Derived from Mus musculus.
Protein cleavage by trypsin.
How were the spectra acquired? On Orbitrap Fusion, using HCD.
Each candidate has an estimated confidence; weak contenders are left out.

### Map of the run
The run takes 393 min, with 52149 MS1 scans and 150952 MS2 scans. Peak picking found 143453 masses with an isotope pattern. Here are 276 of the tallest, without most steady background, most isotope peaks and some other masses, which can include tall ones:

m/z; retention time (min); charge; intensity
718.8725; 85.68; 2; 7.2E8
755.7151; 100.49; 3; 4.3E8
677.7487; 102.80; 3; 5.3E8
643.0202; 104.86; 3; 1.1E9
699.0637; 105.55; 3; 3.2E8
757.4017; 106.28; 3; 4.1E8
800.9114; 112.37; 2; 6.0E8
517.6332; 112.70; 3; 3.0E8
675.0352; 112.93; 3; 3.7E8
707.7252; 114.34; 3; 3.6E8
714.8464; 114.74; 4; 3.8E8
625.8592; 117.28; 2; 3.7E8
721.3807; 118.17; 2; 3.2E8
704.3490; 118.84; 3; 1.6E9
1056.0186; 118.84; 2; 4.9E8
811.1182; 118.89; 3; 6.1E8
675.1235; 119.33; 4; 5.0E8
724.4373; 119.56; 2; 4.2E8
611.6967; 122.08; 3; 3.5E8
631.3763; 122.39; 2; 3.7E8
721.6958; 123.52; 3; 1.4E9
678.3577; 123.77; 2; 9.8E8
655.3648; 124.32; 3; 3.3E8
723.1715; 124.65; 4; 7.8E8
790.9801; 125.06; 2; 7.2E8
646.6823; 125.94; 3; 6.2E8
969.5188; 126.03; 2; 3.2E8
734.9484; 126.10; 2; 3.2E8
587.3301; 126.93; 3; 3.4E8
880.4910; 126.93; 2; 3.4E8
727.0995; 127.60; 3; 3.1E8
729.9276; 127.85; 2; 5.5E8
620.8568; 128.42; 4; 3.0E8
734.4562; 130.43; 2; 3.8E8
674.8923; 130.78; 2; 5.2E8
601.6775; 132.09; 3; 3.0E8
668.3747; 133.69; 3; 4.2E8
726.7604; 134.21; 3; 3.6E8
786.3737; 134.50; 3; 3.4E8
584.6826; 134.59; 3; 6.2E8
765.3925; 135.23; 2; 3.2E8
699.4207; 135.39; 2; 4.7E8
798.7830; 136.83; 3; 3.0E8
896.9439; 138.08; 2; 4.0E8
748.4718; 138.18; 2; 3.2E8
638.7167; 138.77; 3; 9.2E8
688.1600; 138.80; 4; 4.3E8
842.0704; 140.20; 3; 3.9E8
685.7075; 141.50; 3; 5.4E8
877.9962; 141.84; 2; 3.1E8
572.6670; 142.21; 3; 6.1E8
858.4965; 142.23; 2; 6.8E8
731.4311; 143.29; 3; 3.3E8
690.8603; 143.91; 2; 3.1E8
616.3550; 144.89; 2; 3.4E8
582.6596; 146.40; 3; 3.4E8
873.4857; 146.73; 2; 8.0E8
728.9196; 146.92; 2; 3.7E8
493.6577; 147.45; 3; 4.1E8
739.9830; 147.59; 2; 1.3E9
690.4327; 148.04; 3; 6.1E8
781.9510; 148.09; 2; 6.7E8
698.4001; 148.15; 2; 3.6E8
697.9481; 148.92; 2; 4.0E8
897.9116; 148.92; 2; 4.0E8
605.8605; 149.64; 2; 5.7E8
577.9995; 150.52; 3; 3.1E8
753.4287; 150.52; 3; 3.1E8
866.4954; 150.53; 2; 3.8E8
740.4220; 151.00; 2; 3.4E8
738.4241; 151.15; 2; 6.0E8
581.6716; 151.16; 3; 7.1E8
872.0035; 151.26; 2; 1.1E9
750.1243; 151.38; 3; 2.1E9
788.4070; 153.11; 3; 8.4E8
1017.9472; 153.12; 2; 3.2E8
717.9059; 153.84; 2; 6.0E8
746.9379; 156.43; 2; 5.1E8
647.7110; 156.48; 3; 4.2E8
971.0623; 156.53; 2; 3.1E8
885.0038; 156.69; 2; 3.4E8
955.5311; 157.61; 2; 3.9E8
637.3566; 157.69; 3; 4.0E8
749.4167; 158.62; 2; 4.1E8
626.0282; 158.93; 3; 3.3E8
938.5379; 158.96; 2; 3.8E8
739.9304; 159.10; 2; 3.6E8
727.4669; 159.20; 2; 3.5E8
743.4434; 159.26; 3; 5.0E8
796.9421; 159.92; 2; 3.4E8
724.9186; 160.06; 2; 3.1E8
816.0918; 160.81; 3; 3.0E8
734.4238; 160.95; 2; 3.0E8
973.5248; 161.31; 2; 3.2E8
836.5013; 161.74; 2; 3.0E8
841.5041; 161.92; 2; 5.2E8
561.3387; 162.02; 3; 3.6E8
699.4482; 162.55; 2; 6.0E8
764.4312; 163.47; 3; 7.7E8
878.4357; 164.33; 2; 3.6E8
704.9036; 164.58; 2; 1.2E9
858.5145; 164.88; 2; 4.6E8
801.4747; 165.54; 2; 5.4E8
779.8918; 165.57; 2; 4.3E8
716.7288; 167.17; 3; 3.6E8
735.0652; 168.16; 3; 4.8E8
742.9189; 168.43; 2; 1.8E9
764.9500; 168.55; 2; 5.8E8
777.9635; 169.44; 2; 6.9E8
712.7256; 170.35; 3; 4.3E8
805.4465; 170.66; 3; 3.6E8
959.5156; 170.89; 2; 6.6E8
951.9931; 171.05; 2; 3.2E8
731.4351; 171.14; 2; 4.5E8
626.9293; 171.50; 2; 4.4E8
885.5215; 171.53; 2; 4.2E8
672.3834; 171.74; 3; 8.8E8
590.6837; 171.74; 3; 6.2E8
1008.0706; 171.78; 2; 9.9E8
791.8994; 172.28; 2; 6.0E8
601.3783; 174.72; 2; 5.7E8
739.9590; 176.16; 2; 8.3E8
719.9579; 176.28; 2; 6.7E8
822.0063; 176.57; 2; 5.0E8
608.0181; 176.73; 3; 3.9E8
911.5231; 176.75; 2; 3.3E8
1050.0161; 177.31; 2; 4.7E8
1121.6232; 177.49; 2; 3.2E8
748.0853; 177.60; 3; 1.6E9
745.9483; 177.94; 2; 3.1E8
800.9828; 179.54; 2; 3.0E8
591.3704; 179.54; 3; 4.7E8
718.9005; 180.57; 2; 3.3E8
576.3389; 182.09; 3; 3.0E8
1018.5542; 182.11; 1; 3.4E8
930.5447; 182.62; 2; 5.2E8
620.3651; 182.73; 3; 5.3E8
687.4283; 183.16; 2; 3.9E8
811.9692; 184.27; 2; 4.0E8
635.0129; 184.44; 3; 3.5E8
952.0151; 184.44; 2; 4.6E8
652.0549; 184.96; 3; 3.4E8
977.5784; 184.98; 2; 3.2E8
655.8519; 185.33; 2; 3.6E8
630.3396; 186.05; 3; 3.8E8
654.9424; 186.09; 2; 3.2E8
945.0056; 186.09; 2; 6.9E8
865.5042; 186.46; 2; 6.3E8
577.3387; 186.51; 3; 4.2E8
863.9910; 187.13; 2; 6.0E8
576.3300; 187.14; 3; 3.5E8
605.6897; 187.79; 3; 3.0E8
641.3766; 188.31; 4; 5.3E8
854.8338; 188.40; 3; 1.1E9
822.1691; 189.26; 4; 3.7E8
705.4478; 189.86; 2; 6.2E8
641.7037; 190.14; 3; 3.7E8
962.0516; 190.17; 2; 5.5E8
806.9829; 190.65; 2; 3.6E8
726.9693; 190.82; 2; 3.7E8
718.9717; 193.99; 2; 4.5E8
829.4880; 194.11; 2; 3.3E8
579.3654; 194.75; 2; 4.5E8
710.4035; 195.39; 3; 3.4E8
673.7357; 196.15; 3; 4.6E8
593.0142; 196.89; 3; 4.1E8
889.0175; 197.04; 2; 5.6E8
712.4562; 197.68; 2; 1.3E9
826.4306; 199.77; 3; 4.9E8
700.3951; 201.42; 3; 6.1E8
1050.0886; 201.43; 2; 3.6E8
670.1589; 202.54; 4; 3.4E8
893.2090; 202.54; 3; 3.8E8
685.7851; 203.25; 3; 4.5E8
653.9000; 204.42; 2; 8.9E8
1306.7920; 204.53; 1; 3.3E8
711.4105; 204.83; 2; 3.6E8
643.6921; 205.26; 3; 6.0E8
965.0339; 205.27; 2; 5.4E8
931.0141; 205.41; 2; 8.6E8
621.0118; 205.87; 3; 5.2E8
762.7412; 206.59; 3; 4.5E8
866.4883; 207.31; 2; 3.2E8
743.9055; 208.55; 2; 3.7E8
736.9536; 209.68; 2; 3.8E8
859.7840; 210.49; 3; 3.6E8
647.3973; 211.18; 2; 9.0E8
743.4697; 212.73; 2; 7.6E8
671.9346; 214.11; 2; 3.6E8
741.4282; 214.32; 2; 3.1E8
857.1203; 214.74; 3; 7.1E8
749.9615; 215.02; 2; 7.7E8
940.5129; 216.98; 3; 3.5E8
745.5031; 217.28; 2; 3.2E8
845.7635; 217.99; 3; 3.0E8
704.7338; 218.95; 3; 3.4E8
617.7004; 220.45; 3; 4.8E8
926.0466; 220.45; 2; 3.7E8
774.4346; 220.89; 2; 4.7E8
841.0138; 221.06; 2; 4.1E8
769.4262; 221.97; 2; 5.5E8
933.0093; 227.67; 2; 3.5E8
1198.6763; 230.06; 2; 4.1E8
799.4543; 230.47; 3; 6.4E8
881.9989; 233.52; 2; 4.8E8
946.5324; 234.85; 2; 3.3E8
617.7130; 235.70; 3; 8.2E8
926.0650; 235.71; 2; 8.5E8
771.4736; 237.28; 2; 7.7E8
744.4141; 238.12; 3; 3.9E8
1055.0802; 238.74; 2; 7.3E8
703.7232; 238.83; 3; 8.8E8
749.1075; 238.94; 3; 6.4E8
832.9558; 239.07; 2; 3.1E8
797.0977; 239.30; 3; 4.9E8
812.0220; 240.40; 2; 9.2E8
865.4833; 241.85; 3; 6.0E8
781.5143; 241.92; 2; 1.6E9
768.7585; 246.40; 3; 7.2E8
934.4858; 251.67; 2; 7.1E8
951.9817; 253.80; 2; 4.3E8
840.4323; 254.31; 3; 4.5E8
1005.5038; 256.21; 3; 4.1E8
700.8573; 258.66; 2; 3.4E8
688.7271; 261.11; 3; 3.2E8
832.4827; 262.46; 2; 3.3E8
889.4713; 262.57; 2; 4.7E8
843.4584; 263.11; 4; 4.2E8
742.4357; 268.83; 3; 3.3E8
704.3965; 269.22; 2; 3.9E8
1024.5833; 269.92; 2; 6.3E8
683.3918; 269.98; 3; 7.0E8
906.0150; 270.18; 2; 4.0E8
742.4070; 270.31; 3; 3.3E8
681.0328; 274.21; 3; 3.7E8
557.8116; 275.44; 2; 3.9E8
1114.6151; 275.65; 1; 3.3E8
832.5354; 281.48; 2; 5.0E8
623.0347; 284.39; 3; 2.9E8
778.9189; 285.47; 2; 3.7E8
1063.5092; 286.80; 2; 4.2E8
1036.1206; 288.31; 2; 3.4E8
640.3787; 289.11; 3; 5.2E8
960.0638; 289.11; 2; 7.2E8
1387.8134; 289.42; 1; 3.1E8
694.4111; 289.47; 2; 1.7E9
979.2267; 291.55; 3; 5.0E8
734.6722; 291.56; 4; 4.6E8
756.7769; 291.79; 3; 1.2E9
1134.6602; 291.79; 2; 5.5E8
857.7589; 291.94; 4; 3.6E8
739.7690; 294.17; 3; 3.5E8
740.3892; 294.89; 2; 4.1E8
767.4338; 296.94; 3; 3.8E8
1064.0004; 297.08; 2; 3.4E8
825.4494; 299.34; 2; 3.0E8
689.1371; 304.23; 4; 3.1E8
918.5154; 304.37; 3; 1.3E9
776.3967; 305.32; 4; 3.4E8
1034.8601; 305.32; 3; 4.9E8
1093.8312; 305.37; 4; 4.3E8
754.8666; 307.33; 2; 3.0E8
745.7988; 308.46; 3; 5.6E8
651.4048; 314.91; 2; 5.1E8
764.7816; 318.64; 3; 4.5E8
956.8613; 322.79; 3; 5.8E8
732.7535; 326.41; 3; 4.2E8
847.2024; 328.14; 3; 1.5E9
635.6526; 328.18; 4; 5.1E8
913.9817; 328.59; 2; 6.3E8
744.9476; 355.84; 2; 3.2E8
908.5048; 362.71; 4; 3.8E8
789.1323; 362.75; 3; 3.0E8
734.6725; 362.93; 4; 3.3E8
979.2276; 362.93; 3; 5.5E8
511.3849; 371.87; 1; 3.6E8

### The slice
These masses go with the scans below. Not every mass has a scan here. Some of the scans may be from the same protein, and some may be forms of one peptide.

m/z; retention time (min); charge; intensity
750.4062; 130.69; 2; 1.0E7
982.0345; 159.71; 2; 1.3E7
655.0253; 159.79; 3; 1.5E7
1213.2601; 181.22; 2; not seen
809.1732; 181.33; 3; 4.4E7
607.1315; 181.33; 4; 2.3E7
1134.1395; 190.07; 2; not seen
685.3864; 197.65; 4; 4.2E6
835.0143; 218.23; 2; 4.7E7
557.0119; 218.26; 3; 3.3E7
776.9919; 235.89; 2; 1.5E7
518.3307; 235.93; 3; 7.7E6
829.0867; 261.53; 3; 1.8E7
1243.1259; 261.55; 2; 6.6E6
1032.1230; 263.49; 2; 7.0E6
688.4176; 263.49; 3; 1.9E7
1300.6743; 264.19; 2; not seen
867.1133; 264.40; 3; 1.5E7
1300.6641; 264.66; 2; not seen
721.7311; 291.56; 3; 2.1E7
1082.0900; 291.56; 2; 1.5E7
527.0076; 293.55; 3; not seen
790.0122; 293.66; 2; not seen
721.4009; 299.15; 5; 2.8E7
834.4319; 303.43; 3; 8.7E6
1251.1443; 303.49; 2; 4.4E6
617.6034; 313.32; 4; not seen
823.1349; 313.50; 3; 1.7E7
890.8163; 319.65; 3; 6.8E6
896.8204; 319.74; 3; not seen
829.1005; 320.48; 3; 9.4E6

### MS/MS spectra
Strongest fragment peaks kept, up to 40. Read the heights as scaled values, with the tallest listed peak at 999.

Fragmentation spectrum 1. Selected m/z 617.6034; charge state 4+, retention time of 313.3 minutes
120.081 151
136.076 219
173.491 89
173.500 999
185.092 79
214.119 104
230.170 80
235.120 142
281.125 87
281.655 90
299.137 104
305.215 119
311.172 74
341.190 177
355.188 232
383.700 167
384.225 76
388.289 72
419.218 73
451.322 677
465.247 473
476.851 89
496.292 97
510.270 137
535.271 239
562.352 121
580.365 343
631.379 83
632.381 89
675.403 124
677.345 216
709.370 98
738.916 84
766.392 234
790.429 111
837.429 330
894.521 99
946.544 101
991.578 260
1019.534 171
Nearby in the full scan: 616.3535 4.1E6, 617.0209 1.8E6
Assigned peaks:
  451.322 y1
  580.365 y2
  894.521 y5
  991.578 y6
  496.292 y6^2+
  465.247 b1
  709.370 b3
  766.392 b4
  837.429 b5
  562.352 y2-18
  1019.534 b7-18
  185.092 internal PS
  214.119 internal VN
  281.125 internal PSN-18
  299.137 internal PSN
  120.081 immonium F
  305.215 tag ion
Matches:
1. [TMTpro]-C[Carbamidomethyl]PFGALSIVNLPSNLEK[TMTpro] | 99%
Source protein: ATP-binding cassette sub-family E member 1 (Abce1, P61222)

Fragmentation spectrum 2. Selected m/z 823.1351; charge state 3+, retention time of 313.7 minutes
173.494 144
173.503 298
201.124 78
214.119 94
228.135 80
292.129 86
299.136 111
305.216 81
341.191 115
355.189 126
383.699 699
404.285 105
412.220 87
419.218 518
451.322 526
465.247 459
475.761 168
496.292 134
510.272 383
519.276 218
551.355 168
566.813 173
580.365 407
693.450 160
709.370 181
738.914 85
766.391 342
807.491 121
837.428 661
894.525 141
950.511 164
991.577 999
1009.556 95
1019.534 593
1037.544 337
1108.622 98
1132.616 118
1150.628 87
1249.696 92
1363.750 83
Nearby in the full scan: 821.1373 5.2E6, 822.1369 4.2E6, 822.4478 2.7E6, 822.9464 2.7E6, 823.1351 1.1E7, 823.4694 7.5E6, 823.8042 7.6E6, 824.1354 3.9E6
Same neutral mass as scan 1, in a different charge state and at about the same time. The peaks in common include scan 1's b3, b4, b5, y1, y2, y5, y6 and y6^2+.
Assigned peaks:
  451.322 y1
  580.365 y2
  693.450 y3
  807.491 y4
  894.525 y5
  991.577 y6
  496.292 y6^2+
  465.247 b1
  709.370 b3
  766.391 b4
  837.428 b5
  950.511 b6
  1037.544 b7
  1150.628 b8
  1249.696 b9
  1363.750 b10
  1019.534 b7-18
  1132.616 b8-18
  1009.556 a7
  201.124 internal LS
  214.119 internal VN
  228.135 internal NL
  299.136 internal PSN
  412.220 internal NLPS
  305.216 tag ion
Matches:
1. [TMTpro]-C[Carbamidomethyl]PFGALSIVNLPSNLEK[TMTpro] | 99%
Source protein: ATP-binding cassette sub-family E member 1 (Abce1, P61222)

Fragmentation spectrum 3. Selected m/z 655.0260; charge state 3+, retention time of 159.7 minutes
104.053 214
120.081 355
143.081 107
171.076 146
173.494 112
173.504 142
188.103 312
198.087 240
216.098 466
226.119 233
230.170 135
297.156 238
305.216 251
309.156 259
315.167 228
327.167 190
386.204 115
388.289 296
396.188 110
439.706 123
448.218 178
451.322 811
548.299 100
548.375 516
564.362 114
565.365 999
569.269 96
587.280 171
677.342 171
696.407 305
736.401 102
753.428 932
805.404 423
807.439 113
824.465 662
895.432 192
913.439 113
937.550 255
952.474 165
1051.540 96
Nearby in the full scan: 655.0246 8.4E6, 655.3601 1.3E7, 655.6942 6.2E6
Assigned peaks:
  451.322 y1
  565.365 y2
  696.407 y3
  753.428 y4
  824.465 y5
  937.550 y6
  216.098 b2
  315.167 b3
  386.204 b4
  587.280 b6
  913.439 b9
  736.401 y4-17
  807.439 y5-17
  198.087 b2-18
  297.156 b3-18
  569.269 b6-18
  895.432 b9-18
  188.103 a2
  226.119 internal PQ
  309.156 internal PQT-18
  327.167 internal PQT
  104.053 immonium M
  305.216 tag ion
Matches:
1. NTVANSPQTLLAGMNK[TMTpro] | 99%
Source protein: ATP-binding cassette sub-family E member 1 (Abce1, P61222)

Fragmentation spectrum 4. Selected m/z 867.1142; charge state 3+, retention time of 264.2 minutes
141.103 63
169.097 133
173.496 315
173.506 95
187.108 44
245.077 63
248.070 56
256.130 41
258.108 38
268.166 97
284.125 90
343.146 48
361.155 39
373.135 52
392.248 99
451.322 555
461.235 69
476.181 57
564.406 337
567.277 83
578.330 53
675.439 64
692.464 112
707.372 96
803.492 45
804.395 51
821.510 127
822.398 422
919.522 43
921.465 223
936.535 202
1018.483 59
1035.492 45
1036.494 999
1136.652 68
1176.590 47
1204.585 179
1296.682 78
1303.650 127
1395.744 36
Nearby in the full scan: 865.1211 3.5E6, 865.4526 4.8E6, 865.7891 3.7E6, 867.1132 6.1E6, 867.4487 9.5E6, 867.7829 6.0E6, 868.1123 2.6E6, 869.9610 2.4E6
Assigned peaks:
  451.322 y1
  564.406 y2
  692.464 y3
  821.510 y4
  936.535 y5
  1136.652 y7
  1296.682 y8
  1395.744 y9
  392.248 b1
  578.330 b2
  707.372 b3
  822.398 b4
  921.465 b5
  1036.494 b6
  1204.585 b8
  1303.650 b9
  675.439 y3-17
  803.492 y4-18
  1018.483 b6-18
  1176.590 a8
  141.103 internal PA-28
  169.097 internal PA
  245.077 internal ED
  248.070 internal C[Carbamidomethyl]S
  258.108 internal EQ
  268.166 internal PAV
  284.125 internal DPA
  343.146 internal C[Carbamidomethyl]SL-18
  361.155 internal C[Carbamidomethyl]SL
  373.135 internal DEQ
  476.181 internal C[Carbamidomethyl]SLD
Matches:
1. [TMTpro]-SWEDVDPAVC[Carbamidomethyl]SLDEQLK[TMTpro] | 99%
Source protein: Microtubule-associated protein 1S (Map1s, Q8C052)

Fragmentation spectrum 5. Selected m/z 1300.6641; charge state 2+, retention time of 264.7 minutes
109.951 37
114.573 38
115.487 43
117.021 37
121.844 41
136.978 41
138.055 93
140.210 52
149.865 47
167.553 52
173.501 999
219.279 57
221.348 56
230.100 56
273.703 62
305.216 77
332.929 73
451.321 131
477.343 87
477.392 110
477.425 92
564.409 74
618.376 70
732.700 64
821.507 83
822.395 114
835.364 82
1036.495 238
Assigned peaks:
  451.321 y1
  564.409 y2
  821.507 y4
  822.395 b4
  1036.495 b6
  305.216 tag ion
Matches:
1. [TMTpro]-SWEDVDPAVC[Carbamidomethyl]SLDEQLK[TMTpro] via the M+1 peak | 90%
Source protein: Microtubule-associated protein 1S (Map1s, Q8C052)

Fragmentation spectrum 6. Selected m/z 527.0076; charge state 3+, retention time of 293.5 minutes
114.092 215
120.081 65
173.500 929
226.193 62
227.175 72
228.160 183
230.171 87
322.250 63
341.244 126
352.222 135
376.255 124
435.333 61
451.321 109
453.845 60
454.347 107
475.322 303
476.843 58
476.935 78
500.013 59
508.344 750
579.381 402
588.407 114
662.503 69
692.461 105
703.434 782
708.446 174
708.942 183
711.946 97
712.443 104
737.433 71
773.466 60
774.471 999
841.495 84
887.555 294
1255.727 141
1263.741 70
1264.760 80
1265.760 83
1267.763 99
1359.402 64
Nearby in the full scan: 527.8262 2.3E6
Assigned peaks:
  451.321 y1
  508.344 y2
  579.381 y3
  692.461 y4
  376.255 b1
  475.322 b2
  588.407 b3
  703.434 b4
  774.471 b5
  887.555 b6
  227.175 internal LL
Matches:
1. [TMTpro]-AVLDALLAGK[TMTpro] | 99%
Source protein: Microtubule-associated protein 1S (Map1s, Q8C052)

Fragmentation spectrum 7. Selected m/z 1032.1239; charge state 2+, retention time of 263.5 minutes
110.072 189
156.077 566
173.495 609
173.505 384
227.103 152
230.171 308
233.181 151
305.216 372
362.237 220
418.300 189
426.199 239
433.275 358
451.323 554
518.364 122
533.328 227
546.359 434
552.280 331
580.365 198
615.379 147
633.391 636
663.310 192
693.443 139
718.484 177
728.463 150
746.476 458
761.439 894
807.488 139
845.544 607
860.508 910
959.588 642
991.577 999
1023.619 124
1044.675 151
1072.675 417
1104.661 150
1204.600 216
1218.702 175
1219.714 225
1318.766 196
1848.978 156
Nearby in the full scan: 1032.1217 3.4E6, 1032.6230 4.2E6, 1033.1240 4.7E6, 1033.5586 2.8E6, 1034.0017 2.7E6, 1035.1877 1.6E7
Compared with scan 2, this peptide measures about 404.15 Da lighter. Shared peaks include that scan's y1, y2, y3, y4 and y6. Shifted by that mass: that scan's b4 to 362.237 (b1 here), b5 to 433.275 (b2 here), b6 to 546.359 (b3 here), b7 to 633.391 (b4 here), b8 to 746.476 (b5 here).
Assigned peaks:
  451.323 y1
  580.365 y2
  693.443 y3
  807.488 y4
  991.577 y6
  1104.661 y7
  1218.702 y8
  362.237 b1
  433.275 b2
  546.359 b3
  633.391 b4
  746.476 b5
  845.544 b6
  959.588 b7
  1072.675 b8
  615.379 b4-18
  728.463 b5-18
  518.364 a3
  718.484 a5
  1044.675 a8
  1023.619 precursor-17^2+
  305.216 tag ion
  1219.714 y8 iso1
Matches:
1. [TMTpro]-GALSIVNLPSNLEK[TMTpro] | 99%
Source protein: ATP-binding cassette sub-family E member 1 (Abce1, P61222)

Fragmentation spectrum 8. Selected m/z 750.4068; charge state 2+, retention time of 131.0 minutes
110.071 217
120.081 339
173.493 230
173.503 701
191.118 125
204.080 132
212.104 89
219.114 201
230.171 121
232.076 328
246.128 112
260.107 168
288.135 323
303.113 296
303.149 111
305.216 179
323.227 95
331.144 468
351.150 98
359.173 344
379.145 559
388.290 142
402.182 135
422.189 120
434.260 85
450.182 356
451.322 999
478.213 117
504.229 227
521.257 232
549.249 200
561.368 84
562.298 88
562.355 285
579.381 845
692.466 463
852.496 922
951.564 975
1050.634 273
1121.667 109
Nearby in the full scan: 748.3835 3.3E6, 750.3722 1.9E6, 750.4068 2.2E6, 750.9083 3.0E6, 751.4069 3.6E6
Assigned peaks:
  451.322 y1
  579.381 y2
  692.466 y3
  852.496 y4
  951.564 y5
  1050.634 y6
  1121.667 y7
  219.114 b2
  379.145 b3
  450.182 b4
  549.249 b5
  561.368 y2-18
  562.355 y2-17
  191.118 a2
  351.150 a3
  422.189 a4
  521.257 a5
  204.080 internal AC[Carbamidomethyl]-28
  232.076 internal AC[Carbamidomethyl]
  260.107 internal VC[Carbamidomethyl]
  303.113 internal AC[Carbamidomethyl]A
  331.144 internal C[Carbamidomethyl]AV
  402.182 internal C[Carbamidomethyl]IQ
  120.081 immonium F
  305.216 tag ion
Matches:
1. FAC[Carbamidomethyl]AVVC[Carbamidomethyl]IQK[TMTpro] | 99%
Source protein: ATP-binding cassette sub-family E member 1 (Abce1, P61222)

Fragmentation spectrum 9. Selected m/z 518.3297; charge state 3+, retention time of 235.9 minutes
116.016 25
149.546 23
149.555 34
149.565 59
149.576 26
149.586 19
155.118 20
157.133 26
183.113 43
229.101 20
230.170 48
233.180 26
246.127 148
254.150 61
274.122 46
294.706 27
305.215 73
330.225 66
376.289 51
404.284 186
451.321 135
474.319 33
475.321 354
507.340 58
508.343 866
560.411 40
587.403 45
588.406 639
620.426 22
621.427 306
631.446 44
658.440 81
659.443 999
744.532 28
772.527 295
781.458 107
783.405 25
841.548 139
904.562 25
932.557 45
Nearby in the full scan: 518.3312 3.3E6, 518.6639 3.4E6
Assigned peaks:
  451.321 y1
  508.343 y2
  621.427 y3
  781.458 y4
  404.284 b1
  475.321 b2
  588.406 b3
  659.443 b4
  772.527 b5
  932.557 b6
  376.289 a1
  560.411 a3
  631.446 a4
  744.532 a5
  904.562 a6
  246.127 internal LC[Carbamidomethyl]-28
  274.122 internal LC[Carbamidomethyl]
  305.215 tag ion
Matches:
1. [TMTpro]-VALALC[Carbamidomethyl]LGK[TMTpro] | 99%
Source protein: ATP-binding cassette sub-family E member 1 (Abce1, P61222)

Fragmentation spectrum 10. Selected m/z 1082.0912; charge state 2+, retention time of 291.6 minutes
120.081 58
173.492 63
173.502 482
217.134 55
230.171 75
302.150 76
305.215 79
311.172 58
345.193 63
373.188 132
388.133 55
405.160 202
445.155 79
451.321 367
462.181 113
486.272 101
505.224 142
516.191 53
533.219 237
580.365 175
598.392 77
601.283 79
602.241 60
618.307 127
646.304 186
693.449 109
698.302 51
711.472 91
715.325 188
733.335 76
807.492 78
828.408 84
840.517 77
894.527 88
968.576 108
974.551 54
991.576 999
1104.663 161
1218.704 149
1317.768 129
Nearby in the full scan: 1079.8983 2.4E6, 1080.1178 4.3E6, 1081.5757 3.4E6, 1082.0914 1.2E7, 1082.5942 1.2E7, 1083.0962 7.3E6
Relative to scan 2, this peptide measures about 304.22 Da lighter. The peaks in common include scan 2's y1, y2, y3, y4, y5 and y6. Moved by the same mass: scan 2's b3 to 405.160, b4 to 462.181, b5 to 533.219, b6 to 646.304, b7 to 733.335.
Assigned peaks:
  451.321 y1
  580.365 y2
  693.449 y3
  807.492 y4
  894.527 y5
  991.576 y6
  1104.663 y7
  1218.704 y8
  1317.768 y9
  405.160 b3
  462.181 b4
  533.219 b5
  646.304 b6
  733.335 b7
  974.551 y6-17
  715.325 b7-18
  828.408 b8-18
  505.224 a5
  618.307 a6
  302.150 internal PFG
  373.188 internal PFGA
  486.272 internal PFGAL
  120.081 immonium F
  305.215 tag ion
Matches:
1. C[Carbamidomethyl]PFGALSIVNLPSNLEK[TMTpro] | 99%
Source protein: ATP-binding cassette sub-family E member 1 (Abce1, P61222)

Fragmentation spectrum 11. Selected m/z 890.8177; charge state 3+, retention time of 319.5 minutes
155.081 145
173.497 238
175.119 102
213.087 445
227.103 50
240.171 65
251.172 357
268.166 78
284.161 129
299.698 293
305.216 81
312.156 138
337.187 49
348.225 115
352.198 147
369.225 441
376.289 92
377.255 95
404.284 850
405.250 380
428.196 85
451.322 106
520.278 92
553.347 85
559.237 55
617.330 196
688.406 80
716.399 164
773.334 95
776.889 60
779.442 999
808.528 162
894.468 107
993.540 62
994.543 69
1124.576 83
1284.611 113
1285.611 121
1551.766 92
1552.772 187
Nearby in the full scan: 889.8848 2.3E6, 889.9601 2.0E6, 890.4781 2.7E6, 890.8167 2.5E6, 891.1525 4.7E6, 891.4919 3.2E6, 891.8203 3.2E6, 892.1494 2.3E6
Assigned peaks:
  175.119 y1
  369.225 y3
  553.347 y5
  779.442 y7
  894.468 y8
  993.540 y9
  1124.576 y10
  1284.611 y11
  1551.766 y14
  404.284 b1
  808.528 b5
  352.198 y3-17
  376.289 a1
  155.081 internal PG
  213.087 internal PD
  227.103 internal PE
  268.166 internal PGI
  312.156 internal PDV
  405.250 internal PPPL
  428.196 internal PGIC[Carbamidomethyl]
  520.278 internal PPLPD
  559.237 internal PGIC[Carbamidomethyl]M
  617.330 internal PPPLPD
  305.216 tag ion
  994.543 y9 iso1
  1285.611 y11 iso1
Matches:
1. [TMTpro]-VPPPLPDVPGIC[Carbamidomethyl]MVDPEALPPR | 99%
Source protein: Microtubule-associated protein 1S (Map1s, Q8C052)

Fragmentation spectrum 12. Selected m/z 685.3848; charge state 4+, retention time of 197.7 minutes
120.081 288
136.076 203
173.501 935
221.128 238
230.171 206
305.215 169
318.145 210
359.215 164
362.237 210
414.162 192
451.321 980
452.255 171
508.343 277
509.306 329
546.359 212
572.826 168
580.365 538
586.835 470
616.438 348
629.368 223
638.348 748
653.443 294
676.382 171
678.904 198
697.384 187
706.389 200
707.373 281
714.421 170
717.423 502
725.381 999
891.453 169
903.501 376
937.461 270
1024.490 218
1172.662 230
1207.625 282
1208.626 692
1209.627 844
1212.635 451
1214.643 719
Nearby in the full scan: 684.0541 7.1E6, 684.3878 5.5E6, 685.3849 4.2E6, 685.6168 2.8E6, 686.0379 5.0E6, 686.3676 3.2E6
Assigned peaks: nothing assigned
Matches: unknown

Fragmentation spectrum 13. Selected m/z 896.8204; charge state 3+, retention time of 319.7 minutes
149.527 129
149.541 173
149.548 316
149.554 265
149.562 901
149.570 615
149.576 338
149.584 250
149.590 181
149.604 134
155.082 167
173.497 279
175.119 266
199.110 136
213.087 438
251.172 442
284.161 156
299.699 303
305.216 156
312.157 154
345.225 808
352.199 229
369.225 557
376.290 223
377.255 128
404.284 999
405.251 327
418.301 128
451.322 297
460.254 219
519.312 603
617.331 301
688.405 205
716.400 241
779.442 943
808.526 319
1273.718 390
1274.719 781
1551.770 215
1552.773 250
Assigned peaks:
  175.119 y1
  369.225 y3
  779.442 y7
  404.284 b1
  808.526 b5
  352.199 y3-17
  376.290 a1
  312.157 internal PDV
  405.251 internal PPPL
  617.331 internal PPPLPD
  305.216 tag ion
Matches:
1. [TMTpro]-VPPPLPDVPGIC[Carbamidomethyl]M[Oxidation]VDPEALPPR via the M+2 peak | 40%
2. [TMTpro]-VPPPLPDVP[Oxidation]GIC[Carbamidomethyl]MVDPEALPPR via the M+2 peak | 10%
3. [TMTpro]-VPPPLP[Oxidation]DVPGIC[Carbamidomethyl]MVDPEALPPR via the M+2 peak | 10%
Source protein: Microtubule-associated protein 1S (Map1s, Q8C052), if the peptide is right

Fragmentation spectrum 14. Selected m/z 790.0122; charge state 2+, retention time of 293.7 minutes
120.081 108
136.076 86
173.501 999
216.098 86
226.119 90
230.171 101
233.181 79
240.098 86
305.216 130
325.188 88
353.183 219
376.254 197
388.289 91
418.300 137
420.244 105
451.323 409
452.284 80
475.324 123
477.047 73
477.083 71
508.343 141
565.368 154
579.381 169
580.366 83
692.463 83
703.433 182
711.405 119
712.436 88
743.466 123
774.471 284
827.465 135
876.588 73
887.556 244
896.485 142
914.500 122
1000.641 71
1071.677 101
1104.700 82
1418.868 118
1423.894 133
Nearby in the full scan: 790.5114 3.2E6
Same neutral mass as scan 6, at another charge and at about the same time. Shared peaks include that scan's b2, b4, b5, b6, y1, y2, y3 and y4.
Assigned peaks:
  451.323 y1
  508.343 y2
  579.381 y3
  692.463 y4
  876.588 y6
  1104.700 y8
  376.254 b1
  475.324 b2
  703.433 b4
  774.471 b5
  887.556 b6
  1000.641 b7
  1071.677 b8
  305.216 tag ion
Matches:
1. [TMTpro]-AVLDALLAGK[TMTpro] | 99%
Source protein: Microtubule-associated protein 1S (Map1s, Q8C052)

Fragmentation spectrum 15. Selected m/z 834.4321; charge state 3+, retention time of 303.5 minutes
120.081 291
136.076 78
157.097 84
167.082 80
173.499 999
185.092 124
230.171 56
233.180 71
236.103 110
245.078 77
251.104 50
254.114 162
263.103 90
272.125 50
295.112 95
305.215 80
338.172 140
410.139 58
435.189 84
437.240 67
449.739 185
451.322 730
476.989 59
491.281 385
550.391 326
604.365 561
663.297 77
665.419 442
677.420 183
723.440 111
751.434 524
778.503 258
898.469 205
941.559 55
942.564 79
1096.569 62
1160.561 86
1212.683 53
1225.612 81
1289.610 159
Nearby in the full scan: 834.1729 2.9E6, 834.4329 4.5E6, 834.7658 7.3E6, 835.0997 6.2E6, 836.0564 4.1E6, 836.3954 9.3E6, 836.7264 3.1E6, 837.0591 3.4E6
Assigned peaks:
  451.322 y1
  550.391 y2
  665.419 y3
  778.503 y4
  941.559 y5
  1212.683 y8
  491.281 b2
  604.365 b3
  751.434 b4
  898.469 b5
  1160.561 b7
  1289.610 b8
  1096.569 b7-64
  1225.612 b8-64
  723.440 a4
  157.097 internal PS-28
  167.082 internal PS-18
  185.092 internal PS
  245.078 internal DE
  251.104 internal SY
  254.114 internal PSS-18
  263.103 internal FD
  272.125 internal PSS
  295.112 internal FM[Oxidation]
  410.139 internal M[Oxidation]FD
  435.189 internal PSSY
  663.297 internal PSSYLD
  120.081 immonium F
  136.076 immonium Y
  305.215 tag ion
Matches:
1. [TMTpro]-ADIFM[Oxidation]FDEPSSYLDVK[TMTpro] | 99%
Source protein: ATP-binding cassette sub-family E member 1 (Abce1, P61222)

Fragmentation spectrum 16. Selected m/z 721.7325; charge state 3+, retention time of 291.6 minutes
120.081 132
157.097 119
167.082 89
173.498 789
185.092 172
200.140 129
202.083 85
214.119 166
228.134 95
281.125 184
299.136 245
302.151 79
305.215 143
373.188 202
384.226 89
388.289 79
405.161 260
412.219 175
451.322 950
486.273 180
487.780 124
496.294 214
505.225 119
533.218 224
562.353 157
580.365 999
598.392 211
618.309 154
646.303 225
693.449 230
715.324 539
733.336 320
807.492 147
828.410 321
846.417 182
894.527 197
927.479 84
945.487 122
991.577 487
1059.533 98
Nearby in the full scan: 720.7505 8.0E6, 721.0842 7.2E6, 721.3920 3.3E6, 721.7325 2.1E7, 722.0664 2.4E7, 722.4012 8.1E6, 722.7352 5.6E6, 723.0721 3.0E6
The same neutral mass as scan 10, at another charge and at about the same time. The peaks in common include scan 10's b6, b7, y1, y2, y3, y4, y5 and y6.
Assigned peaks:
  451.322 y1
  580.365 y2
  693.449 y3
  807.492 y4
  894.527 y5
  991.577 y6
  496.294 y6^2+
  405.161 b3
  533.218 b5
  646.303 b6
  733.336 b7
  846.417 b8
  945.487 b9
  1059.533 b10
  562.353 y2-18
  487.780 y6-17^2+
  715.324 b7-18
  828.410 b8-18
  927.479 b9-18
  505.225 a5
  618.309 a6
  157.097 internal PS-28
  167.082 internal PS-18
  185.092 internal PS
  200.140 internal NL-28
  202.083 internal SN
  214.119 internal VN
  228.134 internal NL
  281.125 internal PSN-18
  299.136 internal PSN
  302.151 internal PFG
  373.188 internal PFGA
  412.219 internal NLPS
  486.273 internal PFGAL
  120.081 immonium F
  305.215 tag ion
Matches:
1. C[Carbamidomethyl]PFGALSIVNLPSNLEK[TMTpro] | 99%
Source protein: ATP-binding cassette sub-family E member 1 (Abce1, P61222)

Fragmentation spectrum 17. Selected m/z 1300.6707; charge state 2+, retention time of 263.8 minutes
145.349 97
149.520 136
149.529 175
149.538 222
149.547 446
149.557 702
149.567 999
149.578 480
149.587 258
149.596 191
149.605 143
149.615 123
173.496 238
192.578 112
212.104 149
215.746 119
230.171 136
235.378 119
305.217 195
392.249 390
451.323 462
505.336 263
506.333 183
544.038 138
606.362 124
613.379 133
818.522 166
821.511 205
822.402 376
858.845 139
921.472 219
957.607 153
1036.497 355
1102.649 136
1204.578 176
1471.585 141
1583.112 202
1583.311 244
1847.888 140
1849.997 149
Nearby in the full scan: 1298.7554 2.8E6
Assigned peaks:
  451.323 y1
  821.511 y4
  392.249 b1
  822.402 b4
  921.472 b5
  1036.497 b6
  305.217 tag ion
Matches:
1. [TMTpro]-SWEDVDPAVC[Carbamidomethyl]SLDEQLK[TMTpro] via the M+1 peak | 90%
Source protein: Microtubule-associated protein 1S (Map1s, Q8C052)

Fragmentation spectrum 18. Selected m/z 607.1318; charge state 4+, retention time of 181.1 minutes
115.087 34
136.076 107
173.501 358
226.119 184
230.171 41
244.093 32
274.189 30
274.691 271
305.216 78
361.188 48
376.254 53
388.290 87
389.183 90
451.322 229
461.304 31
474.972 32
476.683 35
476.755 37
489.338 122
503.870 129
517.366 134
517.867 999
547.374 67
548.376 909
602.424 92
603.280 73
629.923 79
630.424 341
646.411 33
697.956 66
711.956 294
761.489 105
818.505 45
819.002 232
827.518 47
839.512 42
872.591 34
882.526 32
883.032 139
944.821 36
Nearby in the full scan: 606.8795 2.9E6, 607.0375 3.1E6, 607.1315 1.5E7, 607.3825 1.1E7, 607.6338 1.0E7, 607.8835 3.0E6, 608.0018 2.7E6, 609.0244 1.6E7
Assigned peaks:
  451.322 y1
  548.376 y2
  274.691 y2^2+
  376.254 b1
  489.338 b2
  602.424 b3
  517.867 b4^2+
  630.424 b6^2+
  711.956 b7^2+
  761.489 b8^2+
  819.002 b9^2+
  883.032 b10^2+
  226.119 internal PQ
  244.093 internal DQ
  389.183 internal PQY
  603.280 internal PQYVD
  136.076 immonium Y
  305.216 tag ion
Matches:
1. [TMTpro]-AIIK[TMTpro]PQYVDQIPK[TMTpro] | 99%
Source protein: ATP-binding cassette sub-family E member 1 (Abce1, P61222)

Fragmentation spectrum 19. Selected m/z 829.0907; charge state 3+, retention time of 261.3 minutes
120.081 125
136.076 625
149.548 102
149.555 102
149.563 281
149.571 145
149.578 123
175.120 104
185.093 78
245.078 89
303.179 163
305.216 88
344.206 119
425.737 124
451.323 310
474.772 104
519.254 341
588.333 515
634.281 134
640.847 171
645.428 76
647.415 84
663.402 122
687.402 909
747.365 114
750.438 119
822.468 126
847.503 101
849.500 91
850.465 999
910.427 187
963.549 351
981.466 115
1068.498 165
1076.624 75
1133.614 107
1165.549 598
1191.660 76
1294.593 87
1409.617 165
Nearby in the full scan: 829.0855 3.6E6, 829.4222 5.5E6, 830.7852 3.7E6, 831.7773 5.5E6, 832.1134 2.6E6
Assigned peaks:
  175.120 y1
  303.179 y2
  519.254 y4
  634.281 y5
  747.365 y6
  910.427 y7
  981.466 y8
  1068.498 y9
  1165.549 y10
  1294.593 y11
  1409.617 y12
  588.333 b3
  687.402 b4
  850.465 b5
  963.549 b6
  1076.624 b7
  1191.660 b8
  822.468 a5
  185.093 internal PS
  245.078 internal DE
  136.076 immonium Y
  305.216 tag ion
Matches:
1. [TMTpro]-PADVYLIDEPSAYLDSEQR | 99%
Source protein: ATP-binding cassette sub-family E member 1 (Abce1, P61222)

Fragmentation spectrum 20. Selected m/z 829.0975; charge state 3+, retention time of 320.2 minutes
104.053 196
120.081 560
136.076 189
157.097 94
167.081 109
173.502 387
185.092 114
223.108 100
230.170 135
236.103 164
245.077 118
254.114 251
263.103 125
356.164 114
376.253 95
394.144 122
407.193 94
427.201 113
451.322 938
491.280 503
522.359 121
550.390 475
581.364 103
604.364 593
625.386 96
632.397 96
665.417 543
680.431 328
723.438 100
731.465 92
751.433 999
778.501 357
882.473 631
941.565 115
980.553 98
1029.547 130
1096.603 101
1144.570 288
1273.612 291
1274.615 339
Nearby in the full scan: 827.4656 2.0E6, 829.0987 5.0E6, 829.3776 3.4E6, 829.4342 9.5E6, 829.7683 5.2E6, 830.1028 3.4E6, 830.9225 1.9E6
Against scan 15, the neutral mass is about 16.00 Da lighter. The peaks in common include scan 15's b2, b3, b4, y1, y2, y3, y4 and y5. Moved by the same mass: that scan's b5 to 882.473, b7 to 1144.570, b8 to 1273.612.
Assigned peaks:
  451.322 y1
  550.390 y2
  665.417 y3
  778.501 y4
  941.565 y5
  376.253 b1
  491.280 b2
  604.364 b3
  751.433 b4
  882.473 b5
  1029.547 b6
  1144.570 b7
  1273.612 b8
  723.438 a4
  157.097 internal PS-28
  167.081 internal PS-18
  185.092 internal PS
  245.077 internal DE
  263.103 internal FD
  394.144 internal MFD
  104.053 immonium M
  120.081 immonium F
  136.076 immonium Y
  1274.615 b8 iso1
Matches:
1. [TMTpro]-ADIFMFDEPSSYLDVK[TMTpro] | 99%
Source protein: ATP-binding cassette sub-family E member 1 (Abce1, P61222)

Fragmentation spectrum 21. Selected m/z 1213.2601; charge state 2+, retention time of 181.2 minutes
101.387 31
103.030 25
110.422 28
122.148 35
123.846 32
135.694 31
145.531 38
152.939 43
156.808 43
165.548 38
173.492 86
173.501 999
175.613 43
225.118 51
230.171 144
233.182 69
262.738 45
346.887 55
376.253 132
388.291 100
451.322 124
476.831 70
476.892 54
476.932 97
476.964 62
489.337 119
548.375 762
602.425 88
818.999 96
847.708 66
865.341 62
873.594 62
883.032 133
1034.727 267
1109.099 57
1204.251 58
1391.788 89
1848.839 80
Same neutral mass as scan 18, in a different charge state and at about the same time. The peaks in common include that scan's b1, b2, b3, b9^2+, b10^2+, y1 and y2.
Assigned peaks:
  451.322 y1
  548.375 y2
  1391.788 y9
  376.253 b1
  489.337 b2
  602.425 b3
  1034.727 b4
  818.999 b9^2+
  883.032 b10^2+
  1204.251 precursor-18^2+
Matches:
1. [TMTpro]-AIIK[TMTpro]PQYVDQIPK[TMTpro] | 99%
Source protein: ATP-binding cassette sub-family E member 1 (Abce1, P61222)

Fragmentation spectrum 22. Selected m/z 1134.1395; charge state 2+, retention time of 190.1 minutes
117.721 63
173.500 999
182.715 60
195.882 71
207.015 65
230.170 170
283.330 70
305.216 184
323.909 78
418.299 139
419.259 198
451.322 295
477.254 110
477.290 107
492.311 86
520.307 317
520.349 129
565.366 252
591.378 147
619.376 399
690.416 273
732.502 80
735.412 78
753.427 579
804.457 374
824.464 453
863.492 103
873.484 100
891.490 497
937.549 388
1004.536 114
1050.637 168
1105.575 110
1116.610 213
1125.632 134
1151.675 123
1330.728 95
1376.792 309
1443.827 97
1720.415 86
Compared with scan 3, this peptide measures about 304.21 Da heavier. The peaks in common include that scan's y1, y2, y4, y5 and y6. Shifted by that mass: that scan's b2 to 520.307, b3 to 619.376, b4 to 690.416, b6 to 891.490.
Assigned peaks:
  451.322 y1
  565.366 y2
  753.427 y4
  824.464 y5
  937.549 y6
  1050.637 y7
  1151.675 y8
  1376.792 y10
  419.259 b1
  520.307 b2
  619.376 b3
  690.416 b4
  804.457 b5
  891.490 b6
  1116.610 b8
  1330.728 b10
  1443.827 b11
  735.412 y4-18
  873.484 b6-18
  492.311 a2
  591.378 a3
  863.492 a6
  1125.632 precursor-17^2+
  305.216 tag ion
Matches:
1. [TMTpro]-NTVANSPQTLLAGMNK[TMTpro] | 99%
Source protein: ATP-binding cassette sub-family E member 1 (Abce1, P61222)

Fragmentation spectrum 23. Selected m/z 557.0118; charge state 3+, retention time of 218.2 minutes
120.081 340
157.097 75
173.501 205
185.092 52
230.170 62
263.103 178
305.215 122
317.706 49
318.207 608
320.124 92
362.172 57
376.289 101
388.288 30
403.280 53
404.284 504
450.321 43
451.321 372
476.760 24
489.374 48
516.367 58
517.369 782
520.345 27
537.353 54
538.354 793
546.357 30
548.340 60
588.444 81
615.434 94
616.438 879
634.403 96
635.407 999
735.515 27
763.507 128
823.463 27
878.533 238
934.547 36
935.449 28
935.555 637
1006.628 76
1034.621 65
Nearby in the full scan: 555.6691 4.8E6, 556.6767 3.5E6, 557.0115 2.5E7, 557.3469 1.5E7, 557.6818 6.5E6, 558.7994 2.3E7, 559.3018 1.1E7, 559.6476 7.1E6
Assigned peaks:
  451.321 y1
  538.354 y2
  635.407 y3
  318.207 y3^2+
  404.284 b1
  517.369 b2
  616.438 b3
  763.507 b4
  878.533 b5
  935.555 b6
  1034.621 b7
  520.345 y2-18
  376.289 a1
  489.374 a2
  588.444 a3
  735.515 a4
  1006.628 a7
  157.097 internal GV
  185.092 internal PS
  263.103 internal FD
  320.124 internal FDG
  362.172 internal VFD
  120.081 immonium F
  305.215 tag ion
Matches:
1. [TMTpro]-VIVFDGVPSK[TMTpro] | 99%
Source protein: ATP-binding cassette sub-family E member 1 (Abce1, P61222)

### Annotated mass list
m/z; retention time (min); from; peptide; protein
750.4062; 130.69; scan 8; FAC[Carbamidomethyl]AVVC[Carbamidomethyl]IQK[TMTpro]; Abce1
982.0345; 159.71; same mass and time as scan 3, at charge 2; NTVANSPQTLLAGMNK[TMTpro]; Abce1
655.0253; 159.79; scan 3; NTVANSPQTLLAGMNK[TMTpro]; Abce1
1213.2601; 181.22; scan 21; [TMTpro]-AIIK[TMTpro]PQYVDQIPK[TMTpro]; Abce1
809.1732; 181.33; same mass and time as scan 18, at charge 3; [TMTpro]-AIIK[TMTpro]PQYVDQIPK[TMTpro]; Abce1
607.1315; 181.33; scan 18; [TMTpro]-AIIK[TMTpro]PQYVDQIPK[TMTpro]; Abce1
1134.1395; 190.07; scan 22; [TMTpro]-NTVANSPQTLLAGMNK[TMTpro]; Abce1
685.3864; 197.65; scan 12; unlabelled; -
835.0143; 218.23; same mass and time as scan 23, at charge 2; [TMTpro]-VIVFDGVPSK[TMTpro]; Abce1
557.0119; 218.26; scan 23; [TMTpro]-VIVFDGVPSK[TMTpro]; Abce1
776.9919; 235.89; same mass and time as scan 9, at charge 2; [TMTpro]-VALALC[Carbamidomethyl]LGK[TMTpro]; Abce1
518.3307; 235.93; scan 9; [TMTpro]-VALALC[Carbamidomethyl]LGK[TMTpro]; Abce1
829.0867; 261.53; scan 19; [TMTpro]-PADVYLIDEPSAYLDSEQR; Abce1
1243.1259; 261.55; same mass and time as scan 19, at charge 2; [TMTpro]-PADVYLIDEPSAYLDSEQR; Abce1
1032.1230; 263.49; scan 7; [TMTpro]-GALSIVNLPSNLEK[TMTpro]; Abce1
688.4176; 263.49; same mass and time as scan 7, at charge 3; [TMTpro]-GALSIVNLPSNLEK[TMTpro]; Abce1
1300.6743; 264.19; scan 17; [TMTpro]-SWEDVDPAVC[Carbamidomethyl]SLDEQLK[TMTpro] via the M+1 peak; Map1s
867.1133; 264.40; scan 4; [TMTpro]-SWEDVDPAVC[Carbamidomethyl]SLDEQLK[TMTpro]; Map1s
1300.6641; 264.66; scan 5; [TMTpro]-SWEDVDPAVC[Carbamidomethyl]SLDEQLK[TMTpro] via the M+1 peak; Map1s
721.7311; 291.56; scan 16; C[Carbamidomethyl]PFGALSIVNLPSNLEK[TMTpro]; Abce1
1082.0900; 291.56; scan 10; C[Carbamidomethyl]PFGALSIVNLPSNLEK[TMTpro]; Abce1
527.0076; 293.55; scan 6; [TMTpro]-AVLDALLAGK[TMTpro]; Map1s
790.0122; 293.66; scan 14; [TMTpro]-AVLDALLAGK[TMTpro]; Map1s
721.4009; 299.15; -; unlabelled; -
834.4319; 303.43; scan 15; [TMTpro]-ADIFM[Oxidation]FDEPSSYLDVK[TMTpro]; Abce1
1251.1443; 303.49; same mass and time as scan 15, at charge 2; [TMTpro]-ADIFM[Oxidation]FDEPSSYLDVK[TMTpro]; Abce1
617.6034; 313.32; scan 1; [TMTpro]-C[Carbamidomethyl]PFGALSIVNLPSNLEK[TMTpro]; Abce1
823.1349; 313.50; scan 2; [TMTpro]-C[Carbamidomethyl]PFGALSIVNLPSNLEK[TMTpro]; Abce1
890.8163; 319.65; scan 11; [TMTpro]-VPPPLPDVPGIC[Carbamidomethyl]MVDPEALPPR; Map1s
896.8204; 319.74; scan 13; [TMTpro]-VPPPLPDVPGIC[Carbamidomethyl]M[Oxidation]VDPEALPPR via the M+2 peak (only a guess); Map1s, if the peptide is right
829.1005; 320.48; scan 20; [TMTpro]-ADIFMFDEPSSYLDVK[TMTpro]; Abce1

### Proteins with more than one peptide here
- Scans 1, 2, 3, 7, 8, 9, 10, 15, 16, 18, 19, 20, 21, 22 and 23: 9 peptides of ATP-binding cassette sub-family E member 1 (Abce1, P61222). These scans cover residues 65-81, 166-178, 225-250, 470-497 and 532-557 of its 599 residues.
- Scans 4, 5, 6, 11, 14 and 17: 3 peptides of Microtubule-associated protein 1S (Map1s, Q8C052). These scans cover residues 45-61, 743-764 and 905-914 of its 973 residues. Scan 13 may belong here too.